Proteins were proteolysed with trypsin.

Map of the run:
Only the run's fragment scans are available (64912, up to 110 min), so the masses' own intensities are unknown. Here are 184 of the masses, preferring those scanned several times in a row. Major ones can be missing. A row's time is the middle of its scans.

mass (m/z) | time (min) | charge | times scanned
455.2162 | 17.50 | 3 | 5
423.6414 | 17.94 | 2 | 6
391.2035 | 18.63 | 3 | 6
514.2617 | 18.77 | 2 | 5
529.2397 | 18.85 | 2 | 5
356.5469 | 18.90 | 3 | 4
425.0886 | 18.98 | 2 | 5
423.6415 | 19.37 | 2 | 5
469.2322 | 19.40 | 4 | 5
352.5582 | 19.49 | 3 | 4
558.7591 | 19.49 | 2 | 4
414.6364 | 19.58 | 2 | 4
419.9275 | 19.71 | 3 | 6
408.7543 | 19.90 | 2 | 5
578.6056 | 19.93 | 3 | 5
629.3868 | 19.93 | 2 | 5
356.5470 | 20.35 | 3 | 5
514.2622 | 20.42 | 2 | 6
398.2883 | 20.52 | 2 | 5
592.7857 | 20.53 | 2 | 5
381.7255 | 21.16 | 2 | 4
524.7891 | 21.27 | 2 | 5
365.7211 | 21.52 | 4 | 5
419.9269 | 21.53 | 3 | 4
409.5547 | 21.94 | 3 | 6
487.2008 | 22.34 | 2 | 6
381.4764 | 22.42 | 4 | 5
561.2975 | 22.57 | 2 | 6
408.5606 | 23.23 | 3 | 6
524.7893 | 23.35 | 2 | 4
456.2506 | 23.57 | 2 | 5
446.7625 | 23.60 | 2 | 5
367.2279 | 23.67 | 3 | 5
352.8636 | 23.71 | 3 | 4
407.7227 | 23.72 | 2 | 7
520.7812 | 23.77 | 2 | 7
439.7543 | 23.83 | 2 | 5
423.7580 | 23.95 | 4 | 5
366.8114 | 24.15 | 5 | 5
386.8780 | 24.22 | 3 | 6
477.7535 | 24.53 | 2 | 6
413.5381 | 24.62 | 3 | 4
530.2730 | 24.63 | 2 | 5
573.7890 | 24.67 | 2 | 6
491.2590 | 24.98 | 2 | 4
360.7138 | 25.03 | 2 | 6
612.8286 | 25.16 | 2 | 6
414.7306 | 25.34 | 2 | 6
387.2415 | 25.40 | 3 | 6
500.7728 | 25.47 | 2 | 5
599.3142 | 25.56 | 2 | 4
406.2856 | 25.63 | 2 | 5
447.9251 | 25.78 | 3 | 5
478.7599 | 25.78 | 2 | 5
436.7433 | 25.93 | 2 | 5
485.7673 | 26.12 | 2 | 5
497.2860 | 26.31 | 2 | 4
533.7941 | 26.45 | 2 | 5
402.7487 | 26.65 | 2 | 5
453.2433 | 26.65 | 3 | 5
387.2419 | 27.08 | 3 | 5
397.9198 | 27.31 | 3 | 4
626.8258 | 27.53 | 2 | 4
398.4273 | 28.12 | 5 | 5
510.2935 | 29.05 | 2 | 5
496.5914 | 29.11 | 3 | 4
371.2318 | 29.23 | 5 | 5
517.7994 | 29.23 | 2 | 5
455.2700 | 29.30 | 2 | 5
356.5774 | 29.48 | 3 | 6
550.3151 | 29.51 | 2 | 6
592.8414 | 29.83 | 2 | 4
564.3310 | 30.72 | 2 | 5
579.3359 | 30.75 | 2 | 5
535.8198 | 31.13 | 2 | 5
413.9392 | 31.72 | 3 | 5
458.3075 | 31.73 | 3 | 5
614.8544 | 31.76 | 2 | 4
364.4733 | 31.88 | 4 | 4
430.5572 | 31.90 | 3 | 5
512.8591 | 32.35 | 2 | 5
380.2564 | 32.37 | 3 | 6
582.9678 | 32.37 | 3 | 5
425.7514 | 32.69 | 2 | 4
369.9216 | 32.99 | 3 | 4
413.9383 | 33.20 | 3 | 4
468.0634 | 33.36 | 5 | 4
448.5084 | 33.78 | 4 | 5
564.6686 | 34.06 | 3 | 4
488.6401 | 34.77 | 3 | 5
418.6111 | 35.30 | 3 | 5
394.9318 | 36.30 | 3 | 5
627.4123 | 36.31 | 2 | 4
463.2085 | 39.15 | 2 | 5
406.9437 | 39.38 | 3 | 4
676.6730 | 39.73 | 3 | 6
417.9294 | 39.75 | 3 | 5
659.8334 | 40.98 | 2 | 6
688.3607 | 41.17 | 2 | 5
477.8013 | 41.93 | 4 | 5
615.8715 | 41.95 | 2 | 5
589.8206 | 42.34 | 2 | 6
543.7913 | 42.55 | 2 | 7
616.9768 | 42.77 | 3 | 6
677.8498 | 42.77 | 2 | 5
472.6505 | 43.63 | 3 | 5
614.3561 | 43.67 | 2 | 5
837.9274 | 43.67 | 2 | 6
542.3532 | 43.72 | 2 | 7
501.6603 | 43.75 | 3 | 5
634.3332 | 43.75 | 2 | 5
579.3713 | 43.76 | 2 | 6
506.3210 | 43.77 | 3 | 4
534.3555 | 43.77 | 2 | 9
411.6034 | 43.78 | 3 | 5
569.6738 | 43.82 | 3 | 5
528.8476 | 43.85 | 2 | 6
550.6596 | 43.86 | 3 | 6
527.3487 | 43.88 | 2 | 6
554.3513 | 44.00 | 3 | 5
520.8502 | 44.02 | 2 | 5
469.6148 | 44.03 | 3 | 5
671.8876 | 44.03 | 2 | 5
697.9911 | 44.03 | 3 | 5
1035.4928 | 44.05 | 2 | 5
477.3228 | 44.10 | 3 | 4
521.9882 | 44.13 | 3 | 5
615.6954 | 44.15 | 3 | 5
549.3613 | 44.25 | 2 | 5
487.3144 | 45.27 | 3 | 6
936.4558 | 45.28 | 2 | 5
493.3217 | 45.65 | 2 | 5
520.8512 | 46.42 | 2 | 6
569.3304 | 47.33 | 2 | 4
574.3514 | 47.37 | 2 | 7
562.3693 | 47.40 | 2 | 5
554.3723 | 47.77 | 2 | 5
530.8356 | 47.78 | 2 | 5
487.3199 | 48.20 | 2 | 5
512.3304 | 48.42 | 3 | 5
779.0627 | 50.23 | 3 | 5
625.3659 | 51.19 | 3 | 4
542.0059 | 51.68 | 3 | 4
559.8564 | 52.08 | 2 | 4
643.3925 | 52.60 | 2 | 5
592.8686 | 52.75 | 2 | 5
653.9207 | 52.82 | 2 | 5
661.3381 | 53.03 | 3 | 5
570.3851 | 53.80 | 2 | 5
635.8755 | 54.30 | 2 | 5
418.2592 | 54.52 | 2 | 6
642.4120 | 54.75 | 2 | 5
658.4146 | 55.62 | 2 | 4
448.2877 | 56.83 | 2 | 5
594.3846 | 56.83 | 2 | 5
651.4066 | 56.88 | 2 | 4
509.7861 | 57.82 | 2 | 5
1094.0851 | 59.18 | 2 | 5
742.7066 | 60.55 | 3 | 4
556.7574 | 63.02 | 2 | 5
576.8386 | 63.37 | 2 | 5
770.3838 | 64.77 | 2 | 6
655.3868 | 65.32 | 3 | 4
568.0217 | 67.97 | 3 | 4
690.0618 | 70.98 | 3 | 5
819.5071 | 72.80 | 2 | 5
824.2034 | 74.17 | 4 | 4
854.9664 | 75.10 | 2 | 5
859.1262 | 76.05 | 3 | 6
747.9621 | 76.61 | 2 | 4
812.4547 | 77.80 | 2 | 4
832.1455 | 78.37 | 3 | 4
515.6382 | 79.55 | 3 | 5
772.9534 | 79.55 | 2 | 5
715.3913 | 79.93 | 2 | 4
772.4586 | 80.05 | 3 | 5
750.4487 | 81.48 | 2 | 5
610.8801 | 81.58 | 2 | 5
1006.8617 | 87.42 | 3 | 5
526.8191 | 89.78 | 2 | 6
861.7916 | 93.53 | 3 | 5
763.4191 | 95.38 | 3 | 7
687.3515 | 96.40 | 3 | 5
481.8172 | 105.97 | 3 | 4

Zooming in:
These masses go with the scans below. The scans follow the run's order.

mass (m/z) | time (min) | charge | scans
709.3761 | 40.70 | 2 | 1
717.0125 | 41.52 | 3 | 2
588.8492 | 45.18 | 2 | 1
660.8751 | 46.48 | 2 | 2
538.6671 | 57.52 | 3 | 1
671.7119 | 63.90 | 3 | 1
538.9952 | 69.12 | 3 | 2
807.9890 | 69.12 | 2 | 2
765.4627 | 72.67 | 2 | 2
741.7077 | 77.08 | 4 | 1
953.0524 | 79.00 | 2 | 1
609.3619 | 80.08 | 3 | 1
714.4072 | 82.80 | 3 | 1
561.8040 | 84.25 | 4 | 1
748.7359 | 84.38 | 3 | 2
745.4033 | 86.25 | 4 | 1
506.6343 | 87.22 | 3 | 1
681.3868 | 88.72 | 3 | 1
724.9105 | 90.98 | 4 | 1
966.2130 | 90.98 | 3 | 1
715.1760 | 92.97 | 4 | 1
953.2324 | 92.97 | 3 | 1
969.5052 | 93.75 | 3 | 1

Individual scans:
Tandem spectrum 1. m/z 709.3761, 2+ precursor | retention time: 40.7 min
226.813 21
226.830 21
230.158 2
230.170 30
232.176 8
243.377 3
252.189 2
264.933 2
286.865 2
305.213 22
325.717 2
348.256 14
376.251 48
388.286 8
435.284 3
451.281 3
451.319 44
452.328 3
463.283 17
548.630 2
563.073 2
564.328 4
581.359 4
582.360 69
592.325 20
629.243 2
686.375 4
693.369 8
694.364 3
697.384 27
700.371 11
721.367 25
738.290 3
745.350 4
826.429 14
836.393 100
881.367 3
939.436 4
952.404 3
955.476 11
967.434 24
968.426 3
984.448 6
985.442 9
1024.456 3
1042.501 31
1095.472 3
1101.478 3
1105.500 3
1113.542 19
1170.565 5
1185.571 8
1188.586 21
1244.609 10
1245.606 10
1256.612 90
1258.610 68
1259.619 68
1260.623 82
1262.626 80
Top candidate: [TMTpro]-ASEEDMK[TMTpro] (0.99)
Fragment ions: 305.213 = tag ion, 348.256 = a1, 376.251 = b1, 435.284 = a2, 451.319 = y1, 463.283 = b2, 564.328 = a3, 582.360 = y2, 592.325 = b3, 693.369 = a4, 697.384 = y3, 700.371 = prec-H2O++, 721.367 = b4, 826.429 = y4, 836.393 = b5, 939.436 = a6, 955.476 = y5, 967.434 = b6, 1042.501 = y6

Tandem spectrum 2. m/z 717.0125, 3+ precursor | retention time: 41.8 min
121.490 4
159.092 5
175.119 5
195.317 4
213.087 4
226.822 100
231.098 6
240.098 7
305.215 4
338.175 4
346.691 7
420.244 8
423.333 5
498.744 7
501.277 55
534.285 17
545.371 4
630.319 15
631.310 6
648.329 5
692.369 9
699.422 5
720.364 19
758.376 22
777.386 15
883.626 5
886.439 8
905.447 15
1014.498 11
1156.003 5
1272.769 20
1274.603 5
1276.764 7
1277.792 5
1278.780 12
Top candidate: [TMTpro]-N[Deamidated]NWGQTEQQQEPSAAR (0.90); else [TMTpro]-NN[Deamidated]WGQTEQQQEPSAAR (0.10)
Same sequence; the site is what is uncertain.
Fragment ions, assuming the first: 159.092 = immonium W, 175.119 = y1, 213.087 = int TE-H2O, 231.098 = int TE, 305.215 = tag ion, 420.244 = b1, 498.744 = y9-H2O++, 501.277 = y5, 534.285 = b2, 630.319 = y6, 692.369 = a3, 720.364 = b3, 758.376 = y7, 777.386 = b4, 886.439 = y8, 905.447 = b5, 1014.498 = y9

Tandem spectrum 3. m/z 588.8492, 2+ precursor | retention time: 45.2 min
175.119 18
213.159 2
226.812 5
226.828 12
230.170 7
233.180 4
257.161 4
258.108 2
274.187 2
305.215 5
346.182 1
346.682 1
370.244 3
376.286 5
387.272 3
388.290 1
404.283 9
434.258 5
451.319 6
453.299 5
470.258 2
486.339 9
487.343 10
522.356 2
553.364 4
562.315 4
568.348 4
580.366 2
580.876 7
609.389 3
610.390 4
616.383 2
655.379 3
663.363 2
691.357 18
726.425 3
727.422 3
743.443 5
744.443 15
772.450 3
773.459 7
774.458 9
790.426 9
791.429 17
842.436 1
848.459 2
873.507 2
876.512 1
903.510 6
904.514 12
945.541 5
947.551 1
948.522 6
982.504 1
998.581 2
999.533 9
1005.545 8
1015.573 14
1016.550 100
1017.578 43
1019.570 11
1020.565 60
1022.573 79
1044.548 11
Top candidate: [TMTpro]-EQEVLVR (0.90)
Fragment ions: 175.119 = y1, 257.161 = y2-NH3, 274.187 = y2, 305.215 = tag ion, 370.244 = y3-NH3, 387.272 = y3, 434.258 = b1, 486.339 = y4, 562.315 = b2, 663.363 = a3, 691.357 = b3, 743.443 = y6, 790.426 = b4, 903.510 = b5

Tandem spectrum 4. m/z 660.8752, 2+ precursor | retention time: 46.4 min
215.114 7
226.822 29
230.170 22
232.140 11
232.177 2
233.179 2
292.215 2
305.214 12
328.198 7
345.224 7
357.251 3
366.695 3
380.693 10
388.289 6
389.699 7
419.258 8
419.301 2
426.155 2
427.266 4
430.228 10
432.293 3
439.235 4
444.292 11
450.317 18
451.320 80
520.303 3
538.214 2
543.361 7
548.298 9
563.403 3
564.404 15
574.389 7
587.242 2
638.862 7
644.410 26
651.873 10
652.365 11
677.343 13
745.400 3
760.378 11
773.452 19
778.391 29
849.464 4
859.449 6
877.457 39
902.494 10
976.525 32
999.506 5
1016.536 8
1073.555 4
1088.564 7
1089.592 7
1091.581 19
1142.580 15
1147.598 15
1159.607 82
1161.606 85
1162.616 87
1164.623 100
Top candidate: [TMTpro]-NEETVVIGR (0.99)
Fragment ions: 215.114 = y2-NH3, 232.140 = y2, 305.214 = tag ion, 328.198 = y3-NH3, 345.224 = y3, 419.258 = b1, 427.266 = y4-NH3, 444.292 = y4, 520.303 = a2, 543.361 = y5, 548.298 = b2, 644.410 = y6, 651.873 = prec-H2O++, 652.365 = prec-NH3++, 677.343 = b3, 760.378 = b4-H2O, 773.452 = y7, 778.391 = b4, 849.464 = a5, 859.449 = b5-H2O, 877.457 = b5, 902.494 = y8, 976.525 = b6

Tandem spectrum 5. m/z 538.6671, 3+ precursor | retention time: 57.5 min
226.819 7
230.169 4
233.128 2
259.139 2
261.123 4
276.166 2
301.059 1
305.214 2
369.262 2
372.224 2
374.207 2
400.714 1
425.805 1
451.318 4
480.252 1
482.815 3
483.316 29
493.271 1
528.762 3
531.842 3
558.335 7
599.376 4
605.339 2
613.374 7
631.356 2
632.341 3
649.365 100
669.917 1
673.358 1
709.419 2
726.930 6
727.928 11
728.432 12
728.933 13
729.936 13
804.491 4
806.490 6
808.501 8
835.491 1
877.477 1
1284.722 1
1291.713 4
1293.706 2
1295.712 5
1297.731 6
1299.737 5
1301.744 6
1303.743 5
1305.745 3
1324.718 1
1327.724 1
Top candidate: [TMTpro]-K[TMTpro]LDPYLTR (0.99)
Fragment ions: 233.128 = int PY-CO, 259.139 = y2-NH3, 261.123 = int PY, 276.166 = y2, 305.214 = tag ion, 369.262 = b1++, 372.224 = y3-NH3, 374.207 = int PYL, 425.805 = b2++, 483.316 = b3++, 531.842 = b4++, 613.374 = b5++, 631.356 = y5-H2O, 632.341 = y5-NH3, 649.365 = y5, 669.917 = b6++, 877.477 = y7

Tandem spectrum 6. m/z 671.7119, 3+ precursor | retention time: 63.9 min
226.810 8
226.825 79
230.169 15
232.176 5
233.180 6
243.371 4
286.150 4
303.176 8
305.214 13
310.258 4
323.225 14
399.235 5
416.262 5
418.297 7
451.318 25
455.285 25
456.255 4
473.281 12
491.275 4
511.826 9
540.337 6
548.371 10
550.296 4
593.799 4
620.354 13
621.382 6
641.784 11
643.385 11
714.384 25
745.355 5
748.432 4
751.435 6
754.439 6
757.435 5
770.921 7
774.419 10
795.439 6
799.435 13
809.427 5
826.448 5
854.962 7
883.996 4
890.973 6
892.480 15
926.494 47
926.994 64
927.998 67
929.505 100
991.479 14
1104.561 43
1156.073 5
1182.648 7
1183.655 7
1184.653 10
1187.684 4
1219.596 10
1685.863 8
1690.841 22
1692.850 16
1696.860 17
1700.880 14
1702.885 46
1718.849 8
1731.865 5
Top candidate: [TMTpro]-GK[TMTpro]DLGC[Carbamidomethyl]MGIGLGAR (0.99)
Fragment ions: 286.150 = y3-NH3, 303.176 = y3, 305.214 = tag ion, 399.235 = y4-NH3, 416.262 = y4, 455.285 = b3++, 456.255 = y5-NH3, 473.281 = y5, 511.826 = b4++, 540.337 = b5++, 620.354 = b6++, 643.385 = y7, 714.384 = b8++, 770.921 = b9++, 774.419 = y8, 799.435 = b10++, 826.448 = y13++, 991.479 = y10, 1104.561 = y11, 1219.596 = y12

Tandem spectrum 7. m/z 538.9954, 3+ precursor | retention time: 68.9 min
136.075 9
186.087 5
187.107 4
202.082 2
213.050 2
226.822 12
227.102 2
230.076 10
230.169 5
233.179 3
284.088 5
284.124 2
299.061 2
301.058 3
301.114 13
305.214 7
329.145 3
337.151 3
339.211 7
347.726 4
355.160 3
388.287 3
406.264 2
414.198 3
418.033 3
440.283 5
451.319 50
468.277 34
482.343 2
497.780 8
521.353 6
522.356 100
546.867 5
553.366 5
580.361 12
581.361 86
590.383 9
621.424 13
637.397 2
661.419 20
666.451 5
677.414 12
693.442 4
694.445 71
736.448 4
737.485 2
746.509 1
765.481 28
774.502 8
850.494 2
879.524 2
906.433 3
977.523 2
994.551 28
Top candidate: [TMTpro]-YLLANDVAK[TMTpro] (0.99)
Fragment ions: 136.075 = immonium Y, 186.087 = int AN, 202.082 = int ND-CO, 230.076 = int ND, 301.114 = int AND, 305.214 = tag ion, 329.145 = int NDV, 414.198 = int LAND, 440.283 = a1, 451.319 = y1, 468.277 = b1, 522.356 = y2, 553.366 = a2, 581.361 = b2, 621.424 = y3, 666.451 = a3, 694.445 = b3, 736.448 = y4, 737.485 = a4, 765.481 = b4, 850.494 = y5, 879.524 = b5, 977.523 = b6-NH3, 994.551 = b6

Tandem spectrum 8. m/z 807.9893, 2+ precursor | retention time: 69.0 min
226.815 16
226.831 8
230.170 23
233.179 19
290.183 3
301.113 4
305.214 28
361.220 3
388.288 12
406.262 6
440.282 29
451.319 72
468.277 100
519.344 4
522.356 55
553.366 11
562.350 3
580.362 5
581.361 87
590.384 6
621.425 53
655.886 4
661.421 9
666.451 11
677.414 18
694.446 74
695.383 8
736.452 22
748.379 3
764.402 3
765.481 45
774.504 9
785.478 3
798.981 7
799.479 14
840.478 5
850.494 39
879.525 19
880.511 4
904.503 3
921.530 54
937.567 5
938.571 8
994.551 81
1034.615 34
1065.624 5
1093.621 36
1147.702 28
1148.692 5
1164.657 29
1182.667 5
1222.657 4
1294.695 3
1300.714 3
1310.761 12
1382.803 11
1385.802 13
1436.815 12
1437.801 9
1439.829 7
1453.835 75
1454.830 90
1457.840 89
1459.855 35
The same neutral mass as scan 7, in a different charge state and at about the same time. Recurring here: that scan's b4, b5, b6, y1, y2, y3, y4 and y5.
Top candidate: [TMTpro]-YLLANDVAK[TMTpro] (0.99)
Fragment ions: 301.113 = int AND, 305.214 = tag ion, 440.282 = a1, 451.319 = y1, 468.277 = b1, 522.356 = y2, 553.366 = a2, 581.361 = b2, 621.425 = y3, 666.451 = a3, 694.446 = b3, 736.452 = y4, 765.481 = b4, 798.981 = prec-H2O++, 799.479 = prec-NH3++, 850.494 = y5, 879.525 = b5, 904.503 = y6-NH3, 921.530 = y6, 994.551 = b6, 1034.615 = y7, 1065.624 = a7, 1093.621 = b7, 1147.702 = y8, 1164.657 = b8

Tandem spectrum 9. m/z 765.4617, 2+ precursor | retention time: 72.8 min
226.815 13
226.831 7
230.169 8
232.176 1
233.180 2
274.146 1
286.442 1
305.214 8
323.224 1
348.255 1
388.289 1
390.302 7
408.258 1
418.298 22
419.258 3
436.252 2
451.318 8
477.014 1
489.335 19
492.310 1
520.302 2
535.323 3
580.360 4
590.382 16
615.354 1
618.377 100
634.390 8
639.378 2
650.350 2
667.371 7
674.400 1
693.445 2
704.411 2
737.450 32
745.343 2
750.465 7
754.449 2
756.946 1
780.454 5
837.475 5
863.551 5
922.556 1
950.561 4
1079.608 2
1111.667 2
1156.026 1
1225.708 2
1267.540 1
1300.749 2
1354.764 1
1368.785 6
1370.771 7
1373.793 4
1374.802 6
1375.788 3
Top candidate: [TMTpro]-NTFLGLEK[TMTpro] (0.99)
Fragment ions: 305.214 = tag ion, 419.258 = b1, 451.318 = y1, 492.310 = a2, 520.302 = b2, 580.360 = y2, 639.378 = a3, 650.350 = b3-NH3, 667.371 = b3, 693.445 = y3, 750.465 = y4, 756.946 = prec-NH3++, 780.454 = b4, 837.475 = b5, 863.551 = y5, 950.561 = b6, 1079.608 = b7, 1111.667 = y7

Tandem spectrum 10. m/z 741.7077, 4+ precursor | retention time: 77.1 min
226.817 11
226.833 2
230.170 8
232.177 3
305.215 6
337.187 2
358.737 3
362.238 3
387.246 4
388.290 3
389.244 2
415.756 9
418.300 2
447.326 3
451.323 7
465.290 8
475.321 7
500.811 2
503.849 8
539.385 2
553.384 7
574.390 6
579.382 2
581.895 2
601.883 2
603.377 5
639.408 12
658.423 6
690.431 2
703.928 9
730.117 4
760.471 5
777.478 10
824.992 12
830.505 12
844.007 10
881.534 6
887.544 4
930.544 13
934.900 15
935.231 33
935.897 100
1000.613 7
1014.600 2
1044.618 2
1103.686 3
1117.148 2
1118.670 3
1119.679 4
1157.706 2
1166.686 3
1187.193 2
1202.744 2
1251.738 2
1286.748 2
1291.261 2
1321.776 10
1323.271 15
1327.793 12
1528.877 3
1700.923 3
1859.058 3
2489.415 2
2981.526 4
Top candidate: [TMTpro]-GIVK[TMTpro]VGDEIEIVGIRPTQK[TMTpro] (0.99)
Fragment ions: 305.215 = tag ion, 362.238 = b1, 389.244 = y4++, 447.326 = a2, 451.323 = y1, 475.321 = b2, 503.849 = b4++, 553.384 = b5++, 574.390 = b3, 579.382 = y2, 581.895 = b6++, 601.883 = y8++, 639.408 = b7++, 658.423 = y9++, 703.928 = b8++, 760.471 = b9++, 777.478 = y4, 824.992 = b10++, 830.505 = y17+++, 844.007 = y12++, 881.534 = b11++, 1103.686 = y7, 1859.058 = y14

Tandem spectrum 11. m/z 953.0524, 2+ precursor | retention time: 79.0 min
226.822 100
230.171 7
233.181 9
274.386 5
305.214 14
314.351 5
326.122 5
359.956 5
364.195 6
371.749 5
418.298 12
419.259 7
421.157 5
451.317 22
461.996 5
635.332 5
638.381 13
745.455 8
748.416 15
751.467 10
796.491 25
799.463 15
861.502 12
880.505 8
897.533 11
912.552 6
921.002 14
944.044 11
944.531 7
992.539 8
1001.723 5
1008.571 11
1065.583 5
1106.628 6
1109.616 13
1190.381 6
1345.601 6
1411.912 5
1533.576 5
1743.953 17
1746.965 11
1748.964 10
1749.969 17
Top candidate: [TMTpro]-LGYLEQTPTFK[TMTpro] (0.99)
Fragment ions: 305.214 = tag ion, 418.298 = b1, 451.317 = y1, 638.381 = b3, 751.467 = b4, 796.491 = y4, 880.505 = b5, 897.533 = y5, 944.044 = prec-H2O++, 944.531 = prec-NH3++, 1008.571 = b6, 1109.616 = b7

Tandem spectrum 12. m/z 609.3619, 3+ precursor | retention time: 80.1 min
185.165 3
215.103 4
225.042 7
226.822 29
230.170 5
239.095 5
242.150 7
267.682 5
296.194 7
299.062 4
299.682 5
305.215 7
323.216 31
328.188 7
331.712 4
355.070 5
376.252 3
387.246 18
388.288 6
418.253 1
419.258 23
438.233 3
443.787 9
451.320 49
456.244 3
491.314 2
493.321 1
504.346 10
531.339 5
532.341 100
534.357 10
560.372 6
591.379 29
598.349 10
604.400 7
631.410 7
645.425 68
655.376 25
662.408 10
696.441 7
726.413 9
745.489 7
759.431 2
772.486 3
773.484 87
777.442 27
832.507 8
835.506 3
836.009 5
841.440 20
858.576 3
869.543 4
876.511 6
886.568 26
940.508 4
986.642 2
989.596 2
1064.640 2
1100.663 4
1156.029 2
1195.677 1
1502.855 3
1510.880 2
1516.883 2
Top candidate: [TMTpro]-NIIQLVDAGM[Oxidation]K[TMTpro] (0.99)
Fragment ions: 215.103 = int VD, 242.150 = int IQ, 267.682 = y2-CH4SO++, 296.194 = y3-CH4SO++, 299.682 = y2++, 305.215 = tag ion, 328.188 = y3++, 419.258 = b1, 451.320 = y1, 456.244 = int QLVD, 504.346 = a2, 532.341 = b2, 534.357 = y2-CH4SO, 591.379 = y3-CH4SO, 598.349 = y2, 645.425 = b3, 655.376 = y3, 726.413 = y4, 745.489 = a4, 773.484 = b4, 777.442 = y5-CH4SO, 841.440 = y5, 858.576 = a5, 869.543 = b5-NH3, 876.511 = y6-CH4SO, 886.568 = b5, 940.508 = y6, 989.596 = y7-CH4SO, 1100.663 = b7

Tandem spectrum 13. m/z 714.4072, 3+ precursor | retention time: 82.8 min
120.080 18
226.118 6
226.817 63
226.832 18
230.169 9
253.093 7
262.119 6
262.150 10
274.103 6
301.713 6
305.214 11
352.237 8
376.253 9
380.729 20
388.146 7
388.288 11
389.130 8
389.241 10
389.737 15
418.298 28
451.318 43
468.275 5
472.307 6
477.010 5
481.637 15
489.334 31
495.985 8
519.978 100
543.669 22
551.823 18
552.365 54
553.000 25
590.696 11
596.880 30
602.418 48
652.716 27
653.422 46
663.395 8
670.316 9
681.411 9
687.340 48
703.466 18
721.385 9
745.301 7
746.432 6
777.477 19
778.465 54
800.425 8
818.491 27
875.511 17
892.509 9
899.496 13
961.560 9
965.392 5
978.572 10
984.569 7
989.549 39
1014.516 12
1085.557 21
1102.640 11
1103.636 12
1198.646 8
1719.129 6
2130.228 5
Top candidate: [TMTpro]-LALTDGNLFNPQ[Deamidated]TK[TMTpro] (0.95)
Fragment ions: 120.080 = immonium F, 274.103 = int TDG, 305.214 = tag ion, 380.729 = y4-H2O++, 388.146 = int TDGN, 389.737 = y4++, 418.298 = b1, 451.318 = y1, 489.334 = b2, 552.365 = y2, 602.418 = b3, 663.395 = y3-H2O, 681.411 = y3, 703.466 = b4, 778.465 = y4, 818.491 = b5, 875.511 = b6, 892.509 = y5, 961.560 = a7, 989.549 = b7, 1102.640 = b8, 1103.636 = b8 isotope

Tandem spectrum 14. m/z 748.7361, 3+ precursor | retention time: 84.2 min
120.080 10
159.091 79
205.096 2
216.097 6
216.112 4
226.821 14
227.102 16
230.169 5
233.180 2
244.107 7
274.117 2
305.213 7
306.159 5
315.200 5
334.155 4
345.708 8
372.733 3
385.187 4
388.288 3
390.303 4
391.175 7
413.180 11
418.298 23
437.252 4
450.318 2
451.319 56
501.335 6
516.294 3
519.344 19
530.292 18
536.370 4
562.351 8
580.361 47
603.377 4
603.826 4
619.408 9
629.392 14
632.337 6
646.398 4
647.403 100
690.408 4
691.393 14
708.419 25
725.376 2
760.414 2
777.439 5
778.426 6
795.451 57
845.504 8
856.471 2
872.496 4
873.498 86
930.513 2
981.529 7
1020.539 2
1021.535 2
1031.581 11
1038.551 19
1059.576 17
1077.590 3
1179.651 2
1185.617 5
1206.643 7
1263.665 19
Top candidate: [TMTpro]-LTQPEWFGWSQEK[TMTpro] (0.99)
Fragment ions: 120.080 = immonium F, 159.091 = immonium W, 205.096 = int FG, 216.097 = int SQ, 216.112 = int GW-CO, 227.102 = int PE, 244.107 = int GW, 274.117 = int WS, 305.213 = tag ion, 306.159 = int WF-CO, 334.155 = int WF, 345.708 = y3-H2O++, 390.303 = a1, 391.175 = int WFG, 413.180 = int PEW, 418.298 = b1, 451.319 = y1, 501.335 = b2-H2O, 519.344 = b2, 562.351 = y2-H2O, 580.361 = y2, 619.408 = a3, 629.392 = b3-H2O, 647.403 = b3, 690.408 = y3-H2O, 691.393 = y3-NH3, 708.419 = y3, 777.439 = y4-H2O, 778.426 = y4-NH3, 795.451 = y4, 845.504 = a5, 856.471 = b5-NH3, 873.498 = b5, 981.529 = y5, 1020.539 = y6-H2O, 1021.535 = y6-H2O isotope, 1031.581 = a6, 1038.551 = y6, 1059.576 = b6, 1185.617 = y7, 1206.643 = b7, 1263.665 = b8

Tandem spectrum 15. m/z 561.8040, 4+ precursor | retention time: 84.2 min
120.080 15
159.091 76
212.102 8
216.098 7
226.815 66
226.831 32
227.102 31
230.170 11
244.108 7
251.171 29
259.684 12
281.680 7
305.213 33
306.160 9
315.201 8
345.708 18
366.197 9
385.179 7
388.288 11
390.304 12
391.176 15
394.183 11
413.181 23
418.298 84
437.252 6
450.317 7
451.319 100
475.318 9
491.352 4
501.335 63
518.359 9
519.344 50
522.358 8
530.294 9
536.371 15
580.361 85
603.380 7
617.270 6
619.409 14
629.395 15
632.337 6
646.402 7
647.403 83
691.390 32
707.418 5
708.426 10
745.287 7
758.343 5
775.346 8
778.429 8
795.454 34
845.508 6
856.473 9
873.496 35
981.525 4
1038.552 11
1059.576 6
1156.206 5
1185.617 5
The same neutral mass as scan 14, in a different charge state and at about the same time. Recurring here: that scan's b6, y1, y2, y3, y4, y5, y6 and y7.
Top candidate: [TMTpro]-LTQPEWFGWSQEK[TMTpro] (0.99)
Fragment ions: 120.080 = immonium F, 159.091 = immonium W, 216.098 = int SQ, 227.102 = int PE, 244.108 = int GW, 281.680 = y2-H2O++, 305.213 = tag ion, 345.708 = y3-H2O++, 390.304 = a1, 391.176 = int WFG, 413.181 = int PEW, 418.298 = b1, 451.319 = y1, 491.352 = a2, 501.335 = b2-H2O, 519.344 = b2, 580.361 = y2, 617.270 = int PEWFG, 619.409 = a3, 629.395 = b3-H2O, 647.403 = b3, 691.390 = y3-NH3, 708.426 = y3, 778.429 = y4-NH3, 795.454 = y4, 845.508 = a5, 856.473 = b5-NH3, 873.496 = b5, 981.525 = y5, 1038.552 = y6, 1059.576 = b6, 1185.617 = y7

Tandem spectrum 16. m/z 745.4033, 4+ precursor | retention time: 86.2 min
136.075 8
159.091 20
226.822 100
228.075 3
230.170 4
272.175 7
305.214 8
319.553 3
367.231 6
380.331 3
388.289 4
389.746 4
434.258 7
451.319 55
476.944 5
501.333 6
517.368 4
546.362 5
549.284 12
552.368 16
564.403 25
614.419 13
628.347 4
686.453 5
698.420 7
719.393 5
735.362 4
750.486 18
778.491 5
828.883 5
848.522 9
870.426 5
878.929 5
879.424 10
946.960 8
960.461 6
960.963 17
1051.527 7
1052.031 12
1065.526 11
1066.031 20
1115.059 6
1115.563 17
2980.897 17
Top candidate: [TMTpro]-EN[Deamidated]GISYEFGRPNSYPLVWIK[TMTpro] (0.90)
Fragment ions: 136.075 = immonium Y, 159.091 = immonium W, 305.214 = tag ion, 367.231 = y3-NH3++, 434.258 = b1, 451.319 = y1, 549.284 = b2, 564.403 = y2, 719.393 = b4, 750.486 = y3, 878.929 = b13++, 879.424 = b13++ isotope, 960.461 = b14++, 1065.526 = b16++, 1066.031 = b16++ isotope, 1115.059 = b17++

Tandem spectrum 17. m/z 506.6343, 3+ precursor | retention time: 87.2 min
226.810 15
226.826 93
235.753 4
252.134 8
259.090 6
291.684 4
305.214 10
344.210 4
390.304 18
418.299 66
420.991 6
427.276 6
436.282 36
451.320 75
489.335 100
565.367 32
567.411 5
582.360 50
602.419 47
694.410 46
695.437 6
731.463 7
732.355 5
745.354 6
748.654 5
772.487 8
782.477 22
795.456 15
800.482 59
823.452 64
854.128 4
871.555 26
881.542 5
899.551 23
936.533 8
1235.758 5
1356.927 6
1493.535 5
Top candidate: [TMTpro]-LFEELMK[TMTpro] (0.99)
Fragment ions: 259.090 = int EE, 291.684 = y2++, 305.214 = tag ion, 390.304 = a1, 418.299 = b1, 451.320 = y1, 565.367 = b2, 582.360 = y2, 694.410 = b3, 795.456 = a4, 823.452 = b4, 936.533 = b5

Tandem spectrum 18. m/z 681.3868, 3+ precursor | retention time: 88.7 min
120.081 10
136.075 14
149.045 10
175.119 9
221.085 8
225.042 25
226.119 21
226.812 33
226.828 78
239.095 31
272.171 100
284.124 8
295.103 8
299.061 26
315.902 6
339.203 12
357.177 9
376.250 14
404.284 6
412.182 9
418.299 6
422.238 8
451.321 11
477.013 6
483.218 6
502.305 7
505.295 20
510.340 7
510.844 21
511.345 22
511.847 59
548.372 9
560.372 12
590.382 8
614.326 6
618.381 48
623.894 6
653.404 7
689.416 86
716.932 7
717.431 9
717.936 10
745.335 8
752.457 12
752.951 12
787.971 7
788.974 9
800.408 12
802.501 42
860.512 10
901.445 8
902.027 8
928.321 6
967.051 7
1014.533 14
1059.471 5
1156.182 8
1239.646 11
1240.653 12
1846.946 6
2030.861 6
Top candidate: [TMTpro]-AELAIPQLTWLNDPR as its M+1 isotope (0.99)
Fragment ions: 175.119 = y1, 272.171 = y2, 339.203 = int IPQ, 376.250 = b1, 505.295 = b2, 590.382 = a3, 614.326 = y5, 618.381 = b3, 689.416 = b4, 800.408 = y6, 802.501 = b5, 901.445 = y7, 1014.533 = y8, 1239.646 = y10, 1240.653 = y10 isotope

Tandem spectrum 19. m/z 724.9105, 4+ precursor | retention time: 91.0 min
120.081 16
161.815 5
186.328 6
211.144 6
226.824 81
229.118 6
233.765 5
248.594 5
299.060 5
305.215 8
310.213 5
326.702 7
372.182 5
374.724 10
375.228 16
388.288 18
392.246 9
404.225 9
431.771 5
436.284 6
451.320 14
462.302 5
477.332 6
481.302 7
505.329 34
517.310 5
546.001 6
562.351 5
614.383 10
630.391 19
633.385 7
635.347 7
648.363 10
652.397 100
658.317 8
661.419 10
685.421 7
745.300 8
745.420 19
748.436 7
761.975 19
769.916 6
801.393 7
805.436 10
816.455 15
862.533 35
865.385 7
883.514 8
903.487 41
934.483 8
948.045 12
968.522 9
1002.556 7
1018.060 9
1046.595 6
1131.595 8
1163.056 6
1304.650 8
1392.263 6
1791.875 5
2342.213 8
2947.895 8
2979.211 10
Top candidate: [TMTpro]-SIFPLVEK[TMTpro]AGDEVSADLLTQR (0.99)
Fragment ions: 120.081 = immonium F, 211.144 = int PL, 229.118 = int VE, 305.215 = tag ion, 310.213 = int PLV, 392.246 = b1, 404.225 = y3, 477.332 = a2, 505.329 = b2, 517.310 = y4, 562.351 = int EK[TMTpro], 630.391 = y5, 633.385 = int EK[TMTpro]A, 652.397 = b3, 661.419 = int VEK[TMTpro], 745.420 = y6, 761.975 = b8++, 816.455 = y7, 862.533 = b5, 883.514 = b11++, 903.487 = y8, 948.045 = b12++, 968.522 = y15++, 1002.556 = y9, 1018.060 = y16++, 1131.595 = y10

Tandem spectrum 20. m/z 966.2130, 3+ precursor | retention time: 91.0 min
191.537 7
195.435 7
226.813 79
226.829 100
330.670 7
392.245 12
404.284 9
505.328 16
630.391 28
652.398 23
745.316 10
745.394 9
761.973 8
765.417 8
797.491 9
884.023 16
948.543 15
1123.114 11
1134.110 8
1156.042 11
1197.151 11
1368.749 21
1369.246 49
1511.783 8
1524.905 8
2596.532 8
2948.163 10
Same neutral mass as scan 19, in a different charge state and at about the same time. The peaks in common include that scan's b1, b2, b3, b8++ and y5.
Top candidate: [TMTpro]-SIFPLVEK[TMTpro]AGDEVSADLLTQR (0.90)
Fragment ions: 392.245 = b1, 505.328 = b2, 630.391 = y5, 652.398 = b3, 761.973 = b8++, 797.491 = b9++, 1123.114 = y18++, 1134.110 = b16++

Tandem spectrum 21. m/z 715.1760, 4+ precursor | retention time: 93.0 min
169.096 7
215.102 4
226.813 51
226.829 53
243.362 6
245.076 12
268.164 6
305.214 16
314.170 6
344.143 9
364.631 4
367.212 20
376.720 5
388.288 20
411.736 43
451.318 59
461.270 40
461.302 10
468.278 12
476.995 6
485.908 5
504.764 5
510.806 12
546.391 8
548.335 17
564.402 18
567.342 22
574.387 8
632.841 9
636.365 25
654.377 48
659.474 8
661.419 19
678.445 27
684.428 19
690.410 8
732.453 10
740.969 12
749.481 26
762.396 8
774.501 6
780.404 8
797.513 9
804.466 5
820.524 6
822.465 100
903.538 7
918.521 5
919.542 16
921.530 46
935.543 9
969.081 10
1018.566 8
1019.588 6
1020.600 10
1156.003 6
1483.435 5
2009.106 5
Top candidate: [TMTpro]-YVSPAVVDELLK[TMTpro]DAANLK[TMTpro] (0.99)
Fragment ions: 169.096 = int PA, 215.102 = int VD, 245.076 = int DE, 268.164 = int PAV, 305.214 = tag ion, 314.170 = int VVD, 344.143 = int VDE, 451.318 = y1, 468.278 = b1, 546.391 = y2-H2O, 548.335 = int K[TMTpro]D, 564.402 = y2, 567.342 = b2, 636.365 = b3-H2O, 654.377 = b3, 659.474 = int LLK[TMTpro], 661.419 = y3-NH3, 678.445 = y3, 684.428 = y7++, 690.410 = int K[TMTpro]DAA, 732.453 = y4-NH3, 740.969 = y8++, 749.481 = y4, 774.501 = int LLK[TMTpro]D, 797.513 = y9++, 820.524 = y5, 822.465 = b5, 918.521 = y6-NH3, 919.542 = y11++, 921.530 = b6, 935.543 = y6, 969.081 = y12++, 1019.588 = b13++, 1020.600 = b7

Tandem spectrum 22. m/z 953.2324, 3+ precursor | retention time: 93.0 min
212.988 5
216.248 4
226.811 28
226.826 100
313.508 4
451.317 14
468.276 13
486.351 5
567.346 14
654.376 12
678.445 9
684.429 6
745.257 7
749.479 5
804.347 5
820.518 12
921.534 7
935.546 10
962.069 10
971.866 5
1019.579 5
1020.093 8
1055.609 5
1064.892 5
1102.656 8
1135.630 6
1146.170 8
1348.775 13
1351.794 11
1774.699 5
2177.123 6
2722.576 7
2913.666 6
The same neutral mass as scan 21, in a different charge state and at about the same time. The peaks in common include that scan's b6, b13++, y1, y3, y4, y5, y6 and y7++.
Top candidate: [TMTpro]-YVSPAVVDELLK[TMTpro]DAANLK[TMTpro] (0.99)
Fragment ions: 451.317 = y1, 468.276 = b1, 567.346 = b2, 654.376 = b3, 678.445 = y3, 684.429 = y7++, 749.479 = y4, 820.518 = y5, 921.534 = b6, 935.546 = y6, 962.069 = b12++, 1019.579 = b13++, 1102.656 = y15++, 1135.630 = b8, 1146.170 = y16++

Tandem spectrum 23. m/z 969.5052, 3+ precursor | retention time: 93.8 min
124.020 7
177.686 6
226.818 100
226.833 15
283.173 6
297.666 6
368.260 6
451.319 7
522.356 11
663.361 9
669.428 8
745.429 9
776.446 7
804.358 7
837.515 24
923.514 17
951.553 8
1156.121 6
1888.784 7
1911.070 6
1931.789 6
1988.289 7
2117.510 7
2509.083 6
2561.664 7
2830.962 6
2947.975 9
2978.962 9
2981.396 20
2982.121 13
Top candidate: [TMTpro]-EAGTIFWN[Deamidated]GPMGIFENPAFAK[TMTpro] (0.90)
Fragment ions: 451.319 = y1, 522.356 = y2, 663.361 = b4, 669.428 = y3, 776.446 = b5, 837.515 = y5, 923.514 = b6, 951.553 = y6

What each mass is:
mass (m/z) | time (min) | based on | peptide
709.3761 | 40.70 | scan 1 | [TMTpro]-ASEEDMK[TMTpro]
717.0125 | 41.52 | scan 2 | [TMTpro]-N[Deamidated]NWGQTEQQQEPSAAR (site uncertain)
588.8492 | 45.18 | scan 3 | [TMTpro]-EQEVLVR
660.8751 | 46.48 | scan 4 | [TMTpro]-NEETVVIGR
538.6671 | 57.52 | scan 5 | [TMTpro]-K[TMTpro]LDPYLTR
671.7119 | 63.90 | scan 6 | [TMTpro]-GK[TMTpro]DLGC[Carbamidomethyl]MGIGLGAR
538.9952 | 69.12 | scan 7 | [TMTpro]-YLLANDVAK[TMTpro]
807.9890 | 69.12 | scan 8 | [TMTpro]-YLLANDVAK[TMTpro]
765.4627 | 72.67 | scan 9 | [TMTpro]-NTFLGLEK[TMTpro]
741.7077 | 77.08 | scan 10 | [TMTpro]-GIVK[TMTpro]VGDEIEIVGIRPTQK[TMTpro]
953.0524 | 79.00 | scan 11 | [TMTpro]-LGYLEQTPTFK[TMTpro]
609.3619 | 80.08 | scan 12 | [TMTpro]-NIIQLVDAGM[Oxidation]K[TMTpro]
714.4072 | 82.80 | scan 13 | [TMTpro]-LALTDGNLFNPQ[Deamidated]TK[TMTpro]
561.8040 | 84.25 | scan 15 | [TMTpro]-LTQPEWFGWSQEK[TMTpro]
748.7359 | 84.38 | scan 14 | [TMTpro]-LTQPEWFGWSQEK[TMTpro]
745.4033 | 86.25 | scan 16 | [TMTpro]-EN[Deamidated]GISYEFGRPNSYPLVWIK[TMTpro]
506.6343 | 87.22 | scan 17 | [TMTpro]-LFEELMK[TMTpro]
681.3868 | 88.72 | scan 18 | [TMTpro]-AELAIPQLTWLNDPR as its M+1 isotope
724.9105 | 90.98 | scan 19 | [TMTpro]-SIFPLVEK[TMTpro]AGDEVSADLLTQR
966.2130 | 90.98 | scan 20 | [TMTpro]-SIFPLVEK[TMTpro]AGDEVSADLLTQR
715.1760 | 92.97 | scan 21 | [TMTpro]-YVSPAVVDELLK[TMTpro]DAANLK[TMTpro]
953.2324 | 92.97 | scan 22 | [TMTpro]-YVSPAVVDELLK[TMTpro]DAANLK[TMTpro]
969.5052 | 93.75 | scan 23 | [TMTpro]-EAGTIFWN[Deamidated]GPMGIFENPAFAK[TMTpro]